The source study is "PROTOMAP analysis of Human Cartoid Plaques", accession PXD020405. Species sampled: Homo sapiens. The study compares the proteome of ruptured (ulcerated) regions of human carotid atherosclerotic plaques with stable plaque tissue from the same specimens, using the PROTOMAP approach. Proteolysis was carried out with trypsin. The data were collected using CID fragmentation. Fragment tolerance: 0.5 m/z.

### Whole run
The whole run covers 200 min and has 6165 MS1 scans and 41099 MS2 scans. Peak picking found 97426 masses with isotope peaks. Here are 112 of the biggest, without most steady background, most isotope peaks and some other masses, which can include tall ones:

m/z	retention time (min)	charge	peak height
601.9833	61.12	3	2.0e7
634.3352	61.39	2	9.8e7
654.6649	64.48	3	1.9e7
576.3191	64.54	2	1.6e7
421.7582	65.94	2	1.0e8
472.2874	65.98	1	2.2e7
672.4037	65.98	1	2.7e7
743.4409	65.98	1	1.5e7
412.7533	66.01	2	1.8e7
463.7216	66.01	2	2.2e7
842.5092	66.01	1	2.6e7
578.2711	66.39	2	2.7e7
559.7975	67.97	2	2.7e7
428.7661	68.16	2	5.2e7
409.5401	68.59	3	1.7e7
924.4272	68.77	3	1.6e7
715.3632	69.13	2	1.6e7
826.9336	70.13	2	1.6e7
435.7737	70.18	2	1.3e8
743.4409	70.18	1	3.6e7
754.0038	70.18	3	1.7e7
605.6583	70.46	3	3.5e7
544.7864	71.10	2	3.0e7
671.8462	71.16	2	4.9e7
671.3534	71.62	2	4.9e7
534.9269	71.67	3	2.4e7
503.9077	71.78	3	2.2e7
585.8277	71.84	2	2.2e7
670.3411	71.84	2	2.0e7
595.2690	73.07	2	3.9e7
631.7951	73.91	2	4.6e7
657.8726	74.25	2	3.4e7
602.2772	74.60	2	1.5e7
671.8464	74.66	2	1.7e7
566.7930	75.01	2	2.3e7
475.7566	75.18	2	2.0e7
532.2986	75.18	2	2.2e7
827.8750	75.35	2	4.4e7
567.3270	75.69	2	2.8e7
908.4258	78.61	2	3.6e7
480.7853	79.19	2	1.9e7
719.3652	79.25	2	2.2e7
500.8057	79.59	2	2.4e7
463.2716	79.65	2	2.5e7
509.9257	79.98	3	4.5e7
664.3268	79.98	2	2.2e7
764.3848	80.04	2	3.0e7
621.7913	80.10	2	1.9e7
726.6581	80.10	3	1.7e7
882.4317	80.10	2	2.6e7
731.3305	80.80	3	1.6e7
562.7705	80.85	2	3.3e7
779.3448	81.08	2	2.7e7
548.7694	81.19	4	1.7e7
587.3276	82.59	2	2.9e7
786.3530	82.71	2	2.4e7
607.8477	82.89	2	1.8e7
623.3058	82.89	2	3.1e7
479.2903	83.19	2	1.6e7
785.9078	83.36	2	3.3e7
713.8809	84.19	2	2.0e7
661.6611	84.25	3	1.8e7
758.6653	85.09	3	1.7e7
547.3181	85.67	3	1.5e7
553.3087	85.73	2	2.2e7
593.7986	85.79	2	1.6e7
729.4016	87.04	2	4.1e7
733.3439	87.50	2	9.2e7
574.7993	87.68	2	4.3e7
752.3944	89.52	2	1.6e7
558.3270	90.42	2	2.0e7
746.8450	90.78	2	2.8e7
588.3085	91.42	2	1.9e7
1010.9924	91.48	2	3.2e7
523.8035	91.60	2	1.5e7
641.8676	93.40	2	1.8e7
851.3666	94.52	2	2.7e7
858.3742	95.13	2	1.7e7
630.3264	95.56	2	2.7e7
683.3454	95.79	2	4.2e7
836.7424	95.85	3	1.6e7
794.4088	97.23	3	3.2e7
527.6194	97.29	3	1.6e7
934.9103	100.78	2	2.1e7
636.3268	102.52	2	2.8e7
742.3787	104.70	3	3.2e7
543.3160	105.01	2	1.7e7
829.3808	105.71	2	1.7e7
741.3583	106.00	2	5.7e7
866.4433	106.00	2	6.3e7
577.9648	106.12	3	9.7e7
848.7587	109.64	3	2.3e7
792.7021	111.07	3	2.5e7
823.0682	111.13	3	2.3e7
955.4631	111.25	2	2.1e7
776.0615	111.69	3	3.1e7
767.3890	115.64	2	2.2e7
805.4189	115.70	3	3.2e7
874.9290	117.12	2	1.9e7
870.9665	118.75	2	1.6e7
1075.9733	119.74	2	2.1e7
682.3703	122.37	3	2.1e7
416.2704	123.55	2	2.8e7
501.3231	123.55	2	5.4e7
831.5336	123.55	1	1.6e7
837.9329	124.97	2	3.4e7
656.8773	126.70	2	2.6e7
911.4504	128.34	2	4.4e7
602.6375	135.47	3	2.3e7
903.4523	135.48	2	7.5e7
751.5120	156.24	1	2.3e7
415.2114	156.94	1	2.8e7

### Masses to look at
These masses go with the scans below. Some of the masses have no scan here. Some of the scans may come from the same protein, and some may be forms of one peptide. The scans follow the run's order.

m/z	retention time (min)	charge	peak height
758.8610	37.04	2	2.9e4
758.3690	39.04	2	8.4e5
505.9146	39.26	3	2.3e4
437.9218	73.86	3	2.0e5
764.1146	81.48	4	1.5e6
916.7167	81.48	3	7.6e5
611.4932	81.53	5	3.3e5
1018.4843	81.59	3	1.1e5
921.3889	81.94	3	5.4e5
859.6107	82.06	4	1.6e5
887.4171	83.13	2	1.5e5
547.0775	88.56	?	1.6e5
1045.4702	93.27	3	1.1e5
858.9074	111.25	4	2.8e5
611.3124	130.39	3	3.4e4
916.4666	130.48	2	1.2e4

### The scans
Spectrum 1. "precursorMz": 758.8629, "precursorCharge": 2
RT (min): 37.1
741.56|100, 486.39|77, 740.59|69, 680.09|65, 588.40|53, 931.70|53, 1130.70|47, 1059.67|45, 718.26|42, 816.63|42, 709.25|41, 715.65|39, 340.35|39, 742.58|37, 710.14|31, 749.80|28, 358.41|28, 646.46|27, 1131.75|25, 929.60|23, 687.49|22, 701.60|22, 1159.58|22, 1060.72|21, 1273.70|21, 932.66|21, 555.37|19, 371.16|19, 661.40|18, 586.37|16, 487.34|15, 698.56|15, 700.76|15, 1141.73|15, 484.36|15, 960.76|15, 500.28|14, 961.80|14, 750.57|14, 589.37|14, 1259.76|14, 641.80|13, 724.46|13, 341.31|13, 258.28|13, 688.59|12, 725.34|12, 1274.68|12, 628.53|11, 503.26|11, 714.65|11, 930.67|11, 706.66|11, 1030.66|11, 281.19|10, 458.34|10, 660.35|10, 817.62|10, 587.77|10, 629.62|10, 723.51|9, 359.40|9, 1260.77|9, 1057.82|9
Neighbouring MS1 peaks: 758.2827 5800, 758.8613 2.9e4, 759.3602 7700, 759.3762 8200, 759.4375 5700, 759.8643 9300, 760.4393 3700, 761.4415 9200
Peak assignments: {"258.28": "b3", "340.35": "y3-H2O", "358.41": "y3", "458.34": "b5", "586.37": "b6", "588.40": "y5", "589.37": "y5 M+1", "680.09": "y12++", "687.49": "y6", "688.59": "y6 M+1", "701.60": "b7", "715.65": "y13++", "816.63": "y7", "817.62": "y7 M+1", "929.60": "b9", "930.67": "b9 M+1", "931.70": "y8", "932.66": "y8 M+1", "1030.66": "b10", "1059.67": "y9", "1060.72": "y9 M+1", "1130.70": "y10", "1131.75": "y10 M+1", "1141.73": "b11-H2O", "1159.58": "b11", "1259.76": "y11", "1260.77": "y11 M+1", "1273.70": "b12", "1274.68": "b12 M+1"}
Candidate sequences: {"SAVEAQN(deam)EVTENPK": "98%"}

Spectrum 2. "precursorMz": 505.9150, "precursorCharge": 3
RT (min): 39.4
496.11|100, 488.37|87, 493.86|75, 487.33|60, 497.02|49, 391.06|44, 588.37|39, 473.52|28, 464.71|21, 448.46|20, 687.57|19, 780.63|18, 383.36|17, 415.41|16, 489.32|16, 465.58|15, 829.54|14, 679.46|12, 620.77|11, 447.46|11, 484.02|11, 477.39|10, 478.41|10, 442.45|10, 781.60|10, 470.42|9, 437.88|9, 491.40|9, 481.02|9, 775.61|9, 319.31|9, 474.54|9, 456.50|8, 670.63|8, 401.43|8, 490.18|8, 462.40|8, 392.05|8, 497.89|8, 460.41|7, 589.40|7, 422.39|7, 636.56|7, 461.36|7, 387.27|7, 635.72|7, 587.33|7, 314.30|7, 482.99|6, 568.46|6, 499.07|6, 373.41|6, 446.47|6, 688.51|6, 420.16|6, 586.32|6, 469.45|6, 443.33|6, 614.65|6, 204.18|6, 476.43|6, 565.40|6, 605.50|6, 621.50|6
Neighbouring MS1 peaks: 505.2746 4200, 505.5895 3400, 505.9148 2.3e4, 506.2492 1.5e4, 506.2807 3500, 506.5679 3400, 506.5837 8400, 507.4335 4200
Relative to scan 1, the neutral mass is about 0.99 Da lighter. Recurring here: scan 1's b6, y5 and y6.
Peak assignments: {"387.27": "b4", "415.41": "b8++", "464.71": "b9++", "470.42": "y4-NH3", "487.33": "y4", "565.40": "y10++", "568.46": "b6-H2O", "586.32": "b6", "588.37": "y5", "589.40": "y5 M+1", "679.46": "y12++", "687.57": "y6", "688.51": "y6 M+1", "829.54": "b8"}
Candidate sequences: {"SAVEAQNEVTENPK": "90%"}

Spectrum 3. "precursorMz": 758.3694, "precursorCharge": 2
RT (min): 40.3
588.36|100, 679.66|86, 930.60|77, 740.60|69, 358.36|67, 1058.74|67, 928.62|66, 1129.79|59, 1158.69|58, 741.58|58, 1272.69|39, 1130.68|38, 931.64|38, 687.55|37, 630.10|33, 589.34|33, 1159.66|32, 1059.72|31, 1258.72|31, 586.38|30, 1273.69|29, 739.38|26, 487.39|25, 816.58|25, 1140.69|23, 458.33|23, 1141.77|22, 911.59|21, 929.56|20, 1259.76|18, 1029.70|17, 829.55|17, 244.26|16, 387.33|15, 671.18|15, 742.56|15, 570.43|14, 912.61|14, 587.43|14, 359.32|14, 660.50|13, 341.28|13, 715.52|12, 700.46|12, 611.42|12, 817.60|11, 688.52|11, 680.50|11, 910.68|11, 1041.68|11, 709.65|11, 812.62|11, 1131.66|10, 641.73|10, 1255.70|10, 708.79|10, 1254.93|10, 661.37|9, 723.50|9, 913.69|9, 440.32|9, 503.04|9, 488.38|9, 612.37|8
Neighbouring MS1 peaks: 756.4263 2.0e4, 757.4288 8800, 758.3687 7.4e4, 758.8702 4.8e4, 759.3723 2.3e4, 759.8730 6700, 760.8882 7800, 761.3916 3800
The same neutral mass as scan 2, in a different charge state. Recurring here: scan 2's b4, b6, b8, y4, y5, y6 and y12++.
Peak assignments: {"244.26": "y2", "341.28": "y3-NH3", "358.36": "y3", "387.33": "b4", "440.32": "b5-H2O", "458.33": "b5", "487.39": "y4", "488.38": "y4 M+1", "570.43": "y5-H2O", "586.38": "b6", "587.43": "b6 M+1", "588.36": "y5", "589.34": "y5 M+1", "630.10": "y11++", "679.66": "y12++", "687.55": "y6", "688.52": "y6 M+1", "700.46": "b7", "816.58": "y7", "817.60": "y7 M+1", "829.55": "b8", "911.59": "b9-NH3", "928.62": "b9", "929.56": "b9 M+1", "930.60": "y8", "931.64": "y8 M+1", "1029.70": "b10", "1041.68": "y9-NH3", "1058.74": "y9", "1059.72": "y9 M+1", "1129.79": "y10", "1130.68": "y10 M+1", "1140.69": "b11-H2O", "1158.69": "b11", "1159.66": "b11 M+1", "1255.70": "b12-NH3", "1258.72": "y11", "1259.76": "y11 M+1", "1272.69": "b12", "1273.69": "b12 M+1"}
Candidate sequences: {"SAVEAQNEVTENPK": "99%"}

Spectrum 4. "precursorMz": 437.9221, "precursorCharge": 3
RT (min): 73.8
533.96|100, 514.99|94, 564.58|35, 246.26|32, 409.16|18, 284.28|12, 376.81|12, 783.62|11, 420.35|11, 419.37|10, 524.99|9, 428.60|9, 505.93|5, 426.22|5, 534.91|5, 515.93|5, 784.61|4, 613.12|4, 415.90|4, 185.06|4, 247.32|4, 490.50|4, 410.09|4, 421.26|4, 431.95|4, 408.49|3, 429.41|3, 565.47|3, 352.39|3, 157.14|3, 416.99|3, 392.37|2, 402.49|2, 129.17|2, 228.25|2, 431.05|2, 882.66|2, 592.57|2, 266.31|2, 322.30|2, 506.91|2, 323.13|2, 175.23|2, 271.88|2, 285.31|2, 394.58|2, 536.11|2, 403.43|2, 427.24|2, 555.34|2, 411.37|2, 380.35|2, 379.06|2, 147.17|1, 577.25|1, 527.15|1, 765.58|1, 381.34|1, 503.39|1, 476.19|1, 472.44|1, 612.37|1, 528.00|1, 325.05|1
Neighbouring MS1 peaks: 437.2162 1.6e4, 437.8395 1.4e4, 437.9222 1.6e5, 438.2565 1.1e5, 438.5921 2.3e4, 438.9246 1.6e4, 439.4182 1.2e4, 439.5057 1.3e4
Peak assignments: {"129.17": "y1-H2O", "157.14": "a2", "185.06": "b2", "228.25": "y2-H2O", "246.26": "y2", "284.28": "b3", "352.39": "y6++", "376.81": "y10+++", "409.16": "y11+++", "514.99": "y9++", "524.99": "b10-H2O++", "533.96": "b10++", "564.58": "y10++", "613.12": "y11++"}
Candidate sequences: {"SPVPVETLKDVK": "99%"}

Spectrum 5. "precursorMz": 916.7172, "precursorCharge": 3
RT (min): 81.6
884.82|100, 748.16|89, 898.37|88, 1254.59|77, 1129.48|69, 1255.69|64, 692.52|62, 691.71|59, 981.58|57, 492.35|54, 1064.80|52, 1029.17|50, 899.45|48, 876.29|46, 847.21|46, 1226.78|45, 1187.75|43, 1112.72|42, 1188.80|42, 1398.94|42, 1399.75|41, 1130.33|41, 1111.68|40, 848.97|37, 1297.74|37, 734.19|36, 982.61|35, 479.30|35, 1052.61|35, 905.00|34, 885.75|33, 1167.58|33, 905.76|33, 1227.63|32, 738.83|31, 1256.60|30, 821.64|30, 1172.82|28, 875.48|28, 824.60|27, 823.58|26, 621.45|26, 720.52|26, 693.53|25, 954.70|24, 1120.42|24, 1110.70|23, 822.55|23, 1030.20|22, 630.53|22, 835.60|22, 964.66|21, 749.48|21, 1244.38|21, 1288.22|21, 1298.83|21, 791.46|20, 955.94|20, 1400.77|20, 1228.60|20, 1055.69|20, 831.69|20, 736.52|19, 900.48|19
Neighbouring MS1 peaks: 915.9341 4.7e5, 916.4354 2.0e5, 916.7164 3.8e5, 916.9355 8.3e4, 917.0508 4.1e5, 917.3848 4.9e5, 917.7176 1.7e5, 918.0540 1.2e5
Peak assignments: {"492.35": "y4", "621.45": "y5", "691.71": "b12++", "692.52": "y6", "693.53": "y6 M+1", "720.52": "b6-H2O", "748.16": "b13++", "791.46": "b14++", "821.64": "y7", "848.97": "b15++", "875.48": "b16-H2O++", "884.82": "b16++", "898.37": "y16++", "954.70": "b8", "964.66": "b17++", "981.58": "y8", "982.61": "y8 M+1", "1029.17": "b18++", "1052.61": "y9", "1055.69": "b19-H2O++", "1064.80": "b19++", "1110.70": "a10", "1167.58": "y10", "1172.82": "b21++", "1187.75": "y21++", "1244.38": "y22++", "1254.59": "y11", "1255.69": "y11 M+1"}
Candidate sequences: {"C(cam)TLPEHESPSQDISDAC(cam)EAESTER": "99%"}

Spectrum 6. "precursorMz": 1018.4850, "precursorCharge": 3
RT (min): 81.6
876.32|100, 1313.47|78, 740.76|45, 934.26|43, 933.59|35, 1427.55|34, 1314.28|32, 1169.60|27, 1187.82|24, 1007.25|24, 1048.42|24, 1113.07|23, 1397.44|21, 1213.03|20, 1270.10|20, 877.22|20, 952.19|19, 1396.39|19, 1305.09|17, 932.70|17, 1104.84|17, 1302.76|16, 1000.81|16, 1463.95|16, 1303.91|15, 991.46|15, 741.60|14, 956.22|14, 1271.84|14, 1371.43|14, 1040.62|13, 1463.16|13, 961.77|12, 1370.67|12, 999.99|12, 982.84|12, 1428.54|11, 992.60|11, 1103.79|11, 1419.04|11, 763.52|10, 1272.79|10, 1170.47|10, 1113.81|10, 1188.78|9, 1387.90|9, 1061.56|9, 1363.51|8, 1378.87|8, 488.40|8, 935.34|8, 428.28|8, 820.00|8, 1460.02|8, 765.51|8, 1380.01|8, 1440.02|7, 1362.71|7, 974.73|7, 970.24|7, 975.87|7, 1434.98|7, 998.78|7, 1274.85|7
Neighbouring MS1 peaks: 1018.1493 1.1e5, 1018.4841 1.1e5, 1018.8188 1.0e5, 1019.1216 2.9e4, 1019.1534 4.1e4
Peak assignments: {"428.28": "b4", "488.40": "y4", "740.76": "y13++", "820.00": "y15++", "876.32": "y16++ or y24+++", "934.26": "y17++", "991.46": "y18++", "1007.25": "b19++", "1048.42": "y19++", "1113.07": "y20++", "1169.60": "y21++ or b11-H2O", "1213.03": "y22++", "1270.10": "y23++", "1302.76": "b12", "1303.91": "b12 M+1", "1313.47": "y24++", "1371.43": "y25++", "1427.55": "y26++", "1440.02": "b27++", "1463.16": "y27++"}
Candidate sequences: {"KALDSNSLENDDLSAPGREPGHFN(deam)PESR": "80%", "another sequence or form": "20%"}

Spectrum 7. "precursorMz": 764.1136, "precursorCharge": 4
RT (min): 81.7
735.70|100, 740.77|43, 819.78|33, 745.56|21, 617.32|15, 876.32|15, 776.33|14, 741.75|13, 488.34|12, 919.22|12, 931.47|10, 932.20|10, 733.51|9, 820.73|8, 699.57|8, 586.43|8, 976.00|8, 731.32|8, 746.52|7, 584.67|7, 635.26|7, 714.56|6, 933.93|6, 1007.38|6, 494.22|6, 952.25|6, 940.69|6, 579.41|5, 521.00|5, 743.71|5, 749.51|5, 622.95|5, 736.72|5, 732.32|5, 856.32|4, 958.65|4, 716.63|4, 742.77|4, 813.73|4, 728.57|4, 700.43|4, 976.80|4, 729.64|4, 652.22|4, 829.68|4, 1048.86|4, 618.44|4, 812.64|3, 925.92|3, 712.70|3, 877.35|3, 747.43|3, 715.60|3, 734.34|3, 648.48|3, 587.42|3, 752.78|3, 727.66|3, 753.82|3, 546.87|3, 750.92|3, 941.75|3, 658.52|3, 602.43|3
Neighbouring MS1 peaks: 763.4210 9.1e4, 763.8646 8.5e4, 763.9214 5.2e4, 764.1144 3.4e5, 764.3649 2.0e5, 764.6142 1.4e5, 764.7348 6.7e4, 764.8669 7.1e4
Peak assignments: {"488.34": "y4", "740.77": "y13++", "776.33": "y14++", "819.78": "y15++", "876.32": "y16++ or y24+++", "931.47": "b26+++"}
Candidate sequences: {"KALDSNSLENDDLSAPGREPGHFN(deam)PESR": "30%", "KALDSNSLENDDLSAPGR(cit)EPGHFNPESR": "20%", "KALDSNSLEN(deam)DDLSAPGREPGHFNPESR": "5%", "another sequence or form": "45%"}
Localization is not certain.

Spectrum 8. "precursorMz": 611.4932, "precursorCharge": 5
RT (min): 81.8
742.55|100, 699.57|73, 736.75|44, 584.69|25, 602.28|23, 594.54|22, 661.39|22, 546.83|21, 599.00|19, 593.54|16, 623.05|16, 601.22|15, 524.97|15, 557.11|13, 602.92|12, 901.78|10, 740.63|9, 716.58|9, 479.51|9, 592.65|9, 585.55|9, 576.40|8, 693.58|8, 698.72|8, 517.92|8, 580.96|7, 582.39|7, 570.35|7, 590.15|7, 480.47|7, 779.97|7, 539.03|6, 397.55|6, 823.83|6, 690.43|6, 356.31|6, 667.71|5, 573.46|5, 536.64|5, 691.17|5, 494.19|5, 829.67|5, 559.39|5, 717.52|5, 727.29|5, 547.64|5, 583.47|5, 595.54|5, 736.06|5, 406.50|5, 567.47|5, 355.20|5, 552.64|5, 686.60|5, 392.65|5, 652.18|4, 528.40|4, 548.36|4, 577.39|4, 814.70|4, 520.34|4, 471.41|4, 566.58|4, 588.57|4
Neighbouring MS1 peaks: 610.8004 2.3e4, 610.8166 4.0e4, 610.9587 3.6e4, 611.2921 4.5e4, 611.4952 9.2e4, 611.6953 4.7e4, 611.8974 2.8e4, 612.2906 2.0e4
Peak assignments: {"546.83": "y15+++", "594.54": "b11++", "602.28": "y5", "740.63": "y13++"}
Candidate sequences: {"KALDSNSLENDDLSAPGREPGHFNPESR with an M+1 precursor": "25%", "another sequence or form": "75%"}

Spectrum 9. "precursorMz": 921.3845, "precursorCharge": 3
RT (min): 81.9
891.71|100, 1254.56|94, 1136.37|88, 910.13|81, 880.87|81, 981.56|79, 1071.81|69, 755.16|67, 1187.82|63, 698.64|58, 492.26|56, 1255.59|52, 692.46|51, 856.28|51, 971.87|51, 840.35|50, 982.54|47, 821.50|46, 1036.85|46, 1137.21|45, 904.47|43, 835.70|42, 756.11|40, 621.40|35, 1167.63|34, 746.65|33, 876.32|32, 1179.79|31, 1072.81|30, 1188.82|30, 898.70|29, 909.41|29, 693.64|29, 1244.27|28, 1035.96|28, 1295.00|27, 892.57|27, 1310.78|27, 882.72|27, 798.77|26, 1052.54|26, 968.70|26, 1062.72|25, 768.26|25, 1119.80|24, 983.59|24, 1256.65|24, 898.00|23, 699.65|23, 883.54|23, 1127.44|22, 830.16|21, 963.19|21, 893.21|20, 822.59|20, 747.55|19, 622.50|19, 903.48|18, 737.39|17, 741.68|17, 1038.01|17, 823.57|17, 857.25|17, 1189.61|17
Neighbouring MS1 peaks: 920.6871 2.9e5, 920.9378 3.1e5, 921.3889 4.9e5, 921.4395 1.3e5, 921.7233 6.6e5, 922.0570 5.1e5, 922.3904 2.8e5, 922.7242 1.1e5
Peak assignments: {"492.26": "y4", "621.40": "y5", "692.46": "y6", "693.64": "y6 M+1", "698.64": "b12++", "755.16": "b13++", "798.77": "b14++", "821.50": "y7", "822.59": "y7 M+1", "856.28": "b15++", "882.72": "b16-H2O++", "891.71": "b16++", "898.00": "y16++", "971.87": "b17++", "981.56": "y8", "982.54": "y8 M+1", "1035.96": "b18++", "1052.54": "y9", "1062.72": "b19-H2O++", "1071.81": "b19++", "1136.37": "b20++", "1167.63": "y10", "1179.79": "b21++", "1187.82": "y21++", "1244.27": "y22++", "1254.56": "y11", "1255.59": "y11 M+1", "1295.00": "y23++ or b23++"}
Candidate sequences: {"C(pam)TLPEHESPSQDISDAC(cam)EAESTER": "35%", "another sequence or form": "65%"}

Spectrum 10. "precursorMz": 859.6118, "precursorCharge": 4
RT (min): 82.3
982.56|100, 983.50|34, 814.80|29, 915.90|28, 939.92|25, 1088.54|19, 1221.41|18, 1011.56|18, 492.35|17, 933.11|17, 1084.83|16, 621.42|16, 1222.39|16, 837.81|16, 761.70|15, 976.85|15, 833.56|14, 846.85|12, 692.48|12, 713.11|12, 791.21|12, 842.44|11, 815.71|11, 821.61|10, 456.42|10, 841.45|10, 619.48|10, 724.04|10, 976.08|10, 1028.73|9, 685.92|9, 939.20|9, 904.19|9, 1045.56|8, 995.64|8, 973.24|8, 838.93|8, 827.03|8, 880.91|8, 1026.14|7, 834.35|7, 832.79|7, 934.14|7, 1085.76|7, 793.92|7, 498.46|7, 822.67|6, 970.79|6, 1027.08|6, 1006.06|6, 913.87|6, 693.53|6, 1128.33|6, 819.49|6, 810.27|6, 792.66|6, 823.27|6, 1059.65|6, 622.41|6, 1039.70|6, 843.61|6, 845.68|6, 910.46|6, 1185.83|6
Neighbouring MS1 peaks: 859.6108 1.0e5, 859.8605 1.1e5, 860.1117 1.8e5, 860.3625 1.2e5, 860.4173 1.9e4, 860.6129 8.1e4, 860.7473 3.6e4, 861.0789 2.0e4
Peak assignments: {"492.35": "y4", "498.46": "y8++", "621.42": "y5", "622.41": "y5 M+1", "685.92": "b18+++", "692.48": "y6", "693.53": "y6 M+1", "814.80": "b14++ or b22+++", "821.61": "y7", "822.67": "y7 M+1", "970.79": "b17++", "982.56": "b26+++", "995.64": "y8", "1084.83": "b19++", "1128.33": "b20++", "1221.41": "b22++"}
Candidate sequences: {"SEDADRC(cam)TLPEHESPSQDISDAC(pam)EAESTER": "35%", "another sequence or form": "65%"}

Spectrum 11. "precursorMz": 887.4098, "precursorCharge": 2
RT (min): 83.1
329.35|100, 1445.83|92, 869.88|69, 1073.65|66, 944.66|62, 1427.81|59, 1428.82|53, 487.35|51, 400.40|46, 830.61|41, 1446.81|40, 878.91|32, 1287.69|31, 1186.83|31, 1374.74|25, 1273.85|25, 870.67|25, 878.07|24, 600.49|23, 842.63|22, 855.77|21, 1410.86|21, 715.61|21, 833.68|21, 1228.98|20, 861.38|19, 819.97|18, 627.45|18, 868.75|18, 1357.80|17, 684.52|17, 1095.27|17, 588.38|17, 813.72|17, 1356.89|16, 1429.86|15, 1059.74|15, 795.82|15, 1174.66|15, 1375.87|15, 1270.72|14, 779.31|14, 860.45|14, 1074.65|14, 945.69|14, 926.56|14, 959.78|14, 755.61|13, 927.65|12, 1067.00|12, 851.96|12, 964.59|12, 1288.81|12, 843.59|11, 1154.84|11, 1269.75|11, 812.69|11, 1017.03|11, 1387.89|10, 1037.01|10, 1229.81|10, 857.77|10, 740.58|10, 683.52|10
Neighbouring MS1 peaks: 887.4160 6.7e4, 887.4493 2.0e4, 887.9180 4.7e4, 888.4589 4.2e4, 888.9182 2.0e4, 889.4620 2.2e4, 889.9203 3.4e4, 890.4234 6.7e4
Peak assignments: {"329.35": "y3", "400.40": "y4", "487.35": "y5", "588.38": "b6", "600.49": "y6", "683.52": "b7-H2O", "684.52": "b7-NH3", "715.61": "y7", "795.82": "y15++", "830.61": "y8", "926.56": "b9-H2O", "944.66": "y9", "945.69": "y9 M+1", "1059.74": "b10", "1073.65": "y10", "1074.65": "y10 M+1", "1174.66": "b11", "1186.83": "y11", "1269.75": "b12-H2O", "1270.72": "b12-NH3", "1273.85": "y12", "1287.69": "b12", "1288.81": "b12 M+1", "1357.80": "b13-NH3", "1374.74": "b13", "1375.87": "b13 M+1", "1387.89": "y13", "1427.81": "b14-H2O", "1428.82": "b14-H2O M+1", "1445.83": "b14", "1446.81": "b14 M+1"}
Candidate sequences: {"ALDSNSLENDDLSAPGR": "90%"}

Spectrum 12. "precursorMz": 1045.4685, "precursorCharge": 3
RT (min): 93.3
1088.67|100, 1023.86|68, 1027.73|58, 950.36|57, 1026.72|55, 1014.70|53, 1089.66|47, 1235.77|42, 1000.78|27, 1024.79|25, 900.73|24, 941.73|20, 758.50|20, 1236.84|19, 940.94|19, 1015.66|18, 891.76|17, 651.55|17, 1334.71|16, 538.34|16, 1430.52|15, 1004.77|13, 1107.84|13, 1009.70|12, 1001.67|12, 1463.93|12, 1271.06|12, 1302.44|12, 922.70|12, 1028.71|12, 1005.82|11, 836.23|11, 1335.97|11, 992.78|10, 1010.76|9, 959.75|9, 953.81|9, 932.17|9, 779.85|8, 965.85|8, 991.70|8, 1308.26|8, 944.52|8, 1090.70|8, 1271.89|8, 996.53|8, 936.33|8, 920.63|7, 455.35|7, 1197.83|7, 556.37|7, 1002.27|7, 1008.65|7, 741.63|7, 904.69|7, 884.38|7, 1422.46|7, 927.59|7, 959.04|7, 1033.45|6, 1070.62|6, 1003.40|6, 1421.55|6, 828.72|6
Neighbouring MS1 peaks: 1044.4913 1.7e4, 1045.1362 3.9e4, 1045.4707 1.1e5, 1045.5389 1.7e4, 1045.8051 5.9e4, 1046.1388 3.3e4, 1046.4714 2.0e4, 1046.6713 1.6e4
Peak assignments: {"741.63": "b6", "758.50": "b20+++", "920.63": "y8", "941.73": "b8 or b16-H2O++", "950.36": "b16++", "959.75": "y25+++", "991.70": "y9", "1023.86": "b17++", "1070.62": "y10-H2O", "1088.67": "y10", "1089.66": "y10 M+1", "1197.83": "y21++", "1235.77": "y11", "1236.84": "y11 M+1", "1334.71": "y12", "1463.93": "y13"}
Candidate sequences: {"EQ(deam)HTEDTVKDC(cam)VDIEVFPAGENTEDQK": "75%", "another sequence or form": "25%"}

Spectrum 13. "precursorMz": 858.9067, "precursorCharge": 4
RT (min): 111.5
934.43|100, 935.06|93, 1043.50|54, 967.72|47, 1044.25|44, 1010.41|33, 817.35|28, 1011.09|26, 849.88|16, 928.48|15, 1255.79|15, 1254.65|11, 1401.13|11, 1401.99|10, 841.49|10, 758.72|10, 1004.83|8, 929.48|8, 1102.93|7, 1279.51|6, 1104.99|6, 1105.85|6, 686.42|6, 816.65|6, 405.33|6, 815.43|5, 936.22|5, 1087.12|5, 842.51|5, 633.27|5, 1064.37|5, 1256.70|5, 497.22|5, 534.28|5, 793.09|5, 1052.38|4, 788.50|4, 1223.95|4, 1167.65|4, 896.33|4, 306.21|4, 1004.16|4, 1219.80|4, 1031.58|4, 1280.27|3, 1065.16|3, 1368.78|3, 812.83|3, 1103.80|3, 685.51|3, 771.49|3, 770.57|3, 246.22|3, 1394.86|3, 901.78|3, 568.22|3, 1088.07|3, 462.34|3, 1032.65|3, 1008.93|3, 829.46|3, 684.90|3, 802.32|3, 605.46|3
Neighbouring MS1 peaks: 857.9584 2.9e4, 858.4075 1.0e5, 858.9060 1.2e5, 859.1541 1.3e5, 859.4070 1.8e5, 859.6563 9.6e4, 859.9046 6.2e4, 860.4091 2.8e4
Peak assignments: {"306.21": "b2", "405.33": "b3", "497.22": "y5-H2O", "534.28": "b4", "633.27": "b5", "817.35": "y14++", "841.49": "b7-NH3", "842.51": "b7-NH3 M+1", "849.88": "b22+++", "928.48": "y25-H2O+++ or y25-NH3+++", "934.43": "y25+++", "1010.41": "y27+++", "1043.50": "y28+++", "1401.13": "y25++"}
Candidate sequences: {"C(pam)MVEVPQELETSTGHSLEKEFTNQEAAEPK": "85%", "another sequence or form": "15%"}

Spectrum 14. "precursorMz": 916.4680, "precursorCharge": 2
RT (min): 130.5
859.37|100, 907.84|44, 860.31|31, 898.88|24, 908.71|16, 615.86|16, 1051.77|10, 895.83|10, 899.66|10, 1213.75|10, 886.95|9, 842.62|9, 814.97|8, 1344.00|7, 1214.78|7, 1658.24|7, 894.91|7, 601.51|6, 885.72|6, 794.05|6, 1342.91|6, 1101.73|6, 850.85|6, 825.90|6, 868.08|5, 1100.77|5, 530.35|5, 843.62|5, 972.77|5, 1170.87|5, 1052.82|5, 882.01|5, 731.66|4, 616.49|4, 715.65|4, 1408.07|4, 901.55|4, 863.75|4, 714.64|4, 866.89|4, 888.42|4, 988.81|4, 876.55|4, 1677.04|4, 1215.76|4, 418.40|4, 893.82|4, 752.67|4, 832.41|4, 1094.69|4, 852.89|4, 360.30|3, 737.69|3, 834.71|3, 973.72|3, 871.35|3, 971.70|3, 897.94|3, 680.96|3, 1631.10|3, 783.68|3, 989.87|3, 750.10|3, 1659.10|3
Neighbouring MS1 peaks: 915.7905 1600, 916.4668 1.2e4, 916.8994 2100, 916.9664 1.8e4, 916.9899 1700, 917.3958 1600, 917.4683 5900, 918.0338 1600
Peak assignments: {"360.30": "b3", "418.40": "y3", "530.35": "y4-NH3", "601.51": "y5-NH3", "615.86": "y10++", "714.64": "y6-NH3", "715.65": "b6", "731.66": "y6", "842.62": "y7-NH3", "843.62": "y7-NH3 M+1", "859.37": "y14++ or y7", "907.84": "parent-H2O++", "971.70": "y8-NH3", "988.81": "y8", "1100.77": "y9-NH3", "1101.73": "b9", "1213.75": "y10-NH3", "1342.91": "y11-NH3"}
Candidate sequences: {"DMLLELEEQLAESRR": "99%"}

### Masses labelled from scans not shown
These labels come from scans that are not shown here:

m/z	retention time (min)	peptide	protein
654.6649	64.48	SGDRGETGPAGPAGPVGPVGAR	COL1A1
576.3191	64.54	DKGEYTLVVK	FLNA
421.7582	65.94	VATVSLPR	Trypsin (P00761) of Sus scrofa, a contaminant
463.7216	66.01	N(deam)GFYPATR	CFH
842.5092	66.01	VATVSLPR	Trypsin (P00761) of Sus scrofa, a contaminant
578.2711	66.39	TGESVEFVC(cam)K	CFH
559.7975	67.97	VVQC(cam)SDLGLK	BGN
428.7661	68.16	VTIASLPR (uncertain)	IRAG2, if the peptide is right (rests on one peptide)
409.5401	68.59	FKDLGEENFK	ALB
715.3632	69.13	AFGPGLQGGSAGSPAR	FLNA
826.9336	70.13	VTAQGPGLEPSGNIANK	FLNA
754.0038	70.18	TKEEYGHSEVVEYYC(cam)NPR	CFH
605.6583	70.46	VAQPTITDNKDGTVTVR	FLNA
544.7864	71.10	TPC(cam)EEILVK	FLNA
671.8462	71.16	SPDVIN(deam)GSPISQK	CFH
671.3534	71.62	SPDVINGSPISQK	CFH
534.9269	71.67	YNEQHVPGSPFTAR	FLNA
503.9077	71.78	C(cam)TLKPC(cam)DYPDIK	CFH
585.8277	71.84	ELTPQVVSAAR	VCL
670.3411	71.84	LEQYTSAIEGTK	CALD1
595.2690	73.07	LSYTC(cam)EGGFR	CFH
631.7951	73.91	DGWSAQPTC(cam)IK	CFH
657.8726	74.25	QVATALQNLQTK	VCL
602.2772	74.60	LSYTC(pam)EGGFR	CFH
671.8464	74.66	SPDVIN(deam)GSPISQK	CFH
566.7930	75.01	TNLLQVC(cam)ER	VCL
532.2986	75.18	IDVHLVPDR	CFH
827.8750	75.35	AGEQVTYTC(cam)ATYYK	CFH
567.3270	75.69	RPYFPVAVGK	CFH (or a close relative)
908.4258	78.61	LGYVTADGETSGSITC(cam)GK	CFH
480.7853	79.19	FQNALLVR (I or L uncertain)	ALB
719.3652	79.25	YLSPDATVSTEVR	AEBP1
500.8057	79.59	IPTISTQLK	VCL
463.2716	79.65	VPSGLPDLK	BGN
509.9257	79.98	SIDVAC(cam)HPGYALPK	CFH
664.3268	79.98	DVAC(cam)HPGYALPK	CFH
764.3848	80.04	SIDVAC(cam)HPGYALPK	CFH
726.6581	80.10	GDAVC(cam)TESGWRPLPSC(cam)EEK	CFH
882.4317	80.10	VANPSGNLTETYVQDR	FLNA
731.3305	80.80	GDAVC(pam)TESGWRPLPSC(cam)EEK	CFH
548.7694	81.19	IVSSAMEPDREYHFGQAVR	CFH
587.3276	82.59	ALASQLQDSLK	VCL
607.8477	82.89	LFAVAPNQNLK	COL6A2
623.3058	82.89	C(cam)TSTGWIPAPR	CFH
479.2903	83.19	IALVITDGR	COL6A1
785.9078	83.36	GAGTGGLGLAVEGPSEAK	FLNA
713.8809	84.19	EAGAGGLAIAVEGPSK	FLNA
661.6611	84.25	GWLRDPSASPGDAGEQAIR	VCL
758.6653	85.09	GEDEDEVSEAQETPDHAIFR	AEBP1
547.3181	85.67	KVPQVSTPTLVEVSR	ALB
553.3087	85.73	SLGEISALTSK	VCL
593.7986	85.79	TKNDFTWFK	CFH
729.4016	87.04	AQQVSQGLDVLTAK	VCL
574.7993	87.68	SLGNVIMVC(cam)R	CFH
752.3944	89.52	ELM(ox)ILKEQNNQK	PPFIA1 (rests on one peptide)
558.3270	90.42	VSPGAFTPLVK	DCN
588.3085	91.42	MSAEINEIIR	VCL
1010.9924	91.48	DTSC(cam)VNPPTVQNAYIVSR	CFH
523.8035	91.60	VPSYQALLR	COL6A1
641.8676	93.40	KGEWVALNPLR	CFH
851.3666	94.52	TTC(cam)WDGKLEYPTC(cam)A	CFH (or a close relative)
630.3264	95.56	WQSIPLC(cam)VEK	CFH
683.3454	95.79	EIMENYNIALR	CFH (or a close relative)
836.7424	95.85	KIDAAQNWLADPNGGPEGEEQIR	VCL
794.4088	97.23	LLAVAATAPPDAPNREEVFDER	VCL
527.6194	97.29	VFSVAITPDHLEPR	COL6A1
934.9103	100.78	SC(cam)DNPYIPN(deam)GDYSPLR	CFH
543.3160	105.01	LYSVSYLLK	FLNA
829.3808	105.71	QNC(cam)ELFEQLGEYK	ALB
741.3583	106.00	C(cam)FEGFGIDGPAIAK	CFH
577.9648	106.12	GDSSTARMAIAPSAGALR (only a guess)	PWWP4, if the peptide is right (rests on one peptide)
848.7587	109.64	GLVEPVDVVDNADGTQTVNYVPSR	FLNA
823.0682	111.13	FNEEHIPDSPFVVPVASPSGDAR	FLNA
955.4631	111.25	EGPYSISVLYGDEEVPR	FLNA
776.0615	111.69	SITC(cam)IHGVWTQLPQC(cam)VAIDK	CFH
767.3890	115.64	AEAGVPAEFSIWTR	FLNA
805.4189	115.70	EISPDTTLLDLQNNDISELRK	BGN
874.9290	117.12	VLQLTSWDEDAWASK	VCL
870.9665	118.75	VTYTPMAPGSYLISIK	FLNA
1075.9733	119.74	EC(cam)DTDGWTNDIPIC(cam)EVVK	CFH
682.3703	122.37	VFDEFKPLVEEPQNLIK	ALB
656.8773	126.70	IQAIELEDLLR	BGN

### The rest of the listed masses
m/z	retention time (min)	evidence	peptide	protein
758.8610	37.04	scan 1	SAVEAQN(deam)EVTENPK	LRRFIP1
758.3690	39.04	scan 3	SAVEAQNEVTENPK	LRRFIP1
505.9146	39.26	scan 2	SAVEAQNEVTENPK	LRRFIP1
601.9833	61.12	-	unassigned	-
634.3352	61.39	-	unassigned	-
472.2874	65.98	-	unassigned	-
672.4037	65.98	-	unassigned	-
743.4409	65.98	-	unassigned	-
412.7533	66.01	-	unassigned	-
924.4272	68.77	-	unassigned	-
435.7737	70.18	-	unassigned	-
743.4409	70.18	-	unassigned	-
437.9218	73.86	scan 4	SPVPVETLKDVK	LRRFIP1
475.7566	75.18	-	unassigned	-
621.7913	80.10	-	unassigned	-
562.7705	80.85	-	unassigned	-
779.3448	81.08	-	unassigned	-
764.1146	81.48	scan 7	KALDSNSLENDDLSAPGREPGHFN(deam)PESR (only a guess)	LRRFIP1, if the peptide is right
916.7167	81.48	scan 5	C(cam)TLPEHESPSQDISDAC(cam)EAESTER	LRRFIP1
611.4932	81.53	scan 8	KALDSNSLENDDLSAPGREPGHFNPESR with an M+1 precursor (only a guess)	LRRFIP1, if the peptide is right
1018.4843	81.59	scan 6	KALDSNSLENDDLSAPGREPGHFN(deam)PESR (uncertain)	LRRFIP1, if the peptide is right
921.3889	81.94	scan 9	C(pam)TLPEHESPSQDISDAC(cam)EAESTER (only a guess)	LRRFIP1, if the peptide is right
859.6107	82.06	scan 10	SEDADRC(cam)TLPEHESPSQDISDAC(pam)EAESTER (only a guess)	LRRFIP1, if the peptide is right
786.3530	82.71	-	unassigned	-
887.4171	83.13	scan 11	ALDSNSLENDDLSAPGR	LRRFIP1
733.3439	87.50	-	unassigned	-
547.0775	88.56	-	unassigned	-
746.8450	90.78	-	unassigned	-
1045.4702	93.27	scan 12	EQ(deam)HTEDTVKDC(cam)VDIEVFPAGENTEDQK (uncertain)	LRRFIP1, if the peptide is right
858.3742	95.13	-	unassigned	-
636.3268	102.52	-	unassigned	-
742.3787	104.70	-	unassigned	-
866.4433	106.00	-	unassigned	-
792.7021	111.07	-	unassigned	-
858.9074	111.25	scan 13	C(pam)MVEVPQELETSTGHSLEKEFTNQEAAEPK	LRRFIP1
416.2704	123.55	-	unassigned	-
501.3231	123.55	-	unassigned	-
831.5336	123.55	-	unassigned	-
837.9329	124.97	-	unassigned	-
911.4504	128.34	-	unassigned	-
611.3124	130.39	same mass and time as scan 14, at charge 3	DMLLELEEQLAESRR	LRRFIP1
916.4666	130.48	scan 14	DMLLELEEQLAESRR	LRRFIP1
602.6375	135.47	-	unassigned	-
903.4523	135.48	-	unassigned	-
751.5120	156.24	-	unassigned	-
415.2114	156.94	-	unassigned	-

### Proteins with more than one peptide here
- Scans 1, 2, 3, 4, 5, 11, 13 and 14: 6 peptides of Leucine-rich repeat flightless-interacting protein 1 (LRRFIP1, Q32MZ4). These scans cover residues 197-211, 456-485, 581-592, 618-631, 726-749 and 763-779 of its 808 residues. Scans 6, 7, 8, 9, 10 and 12 may belong here too.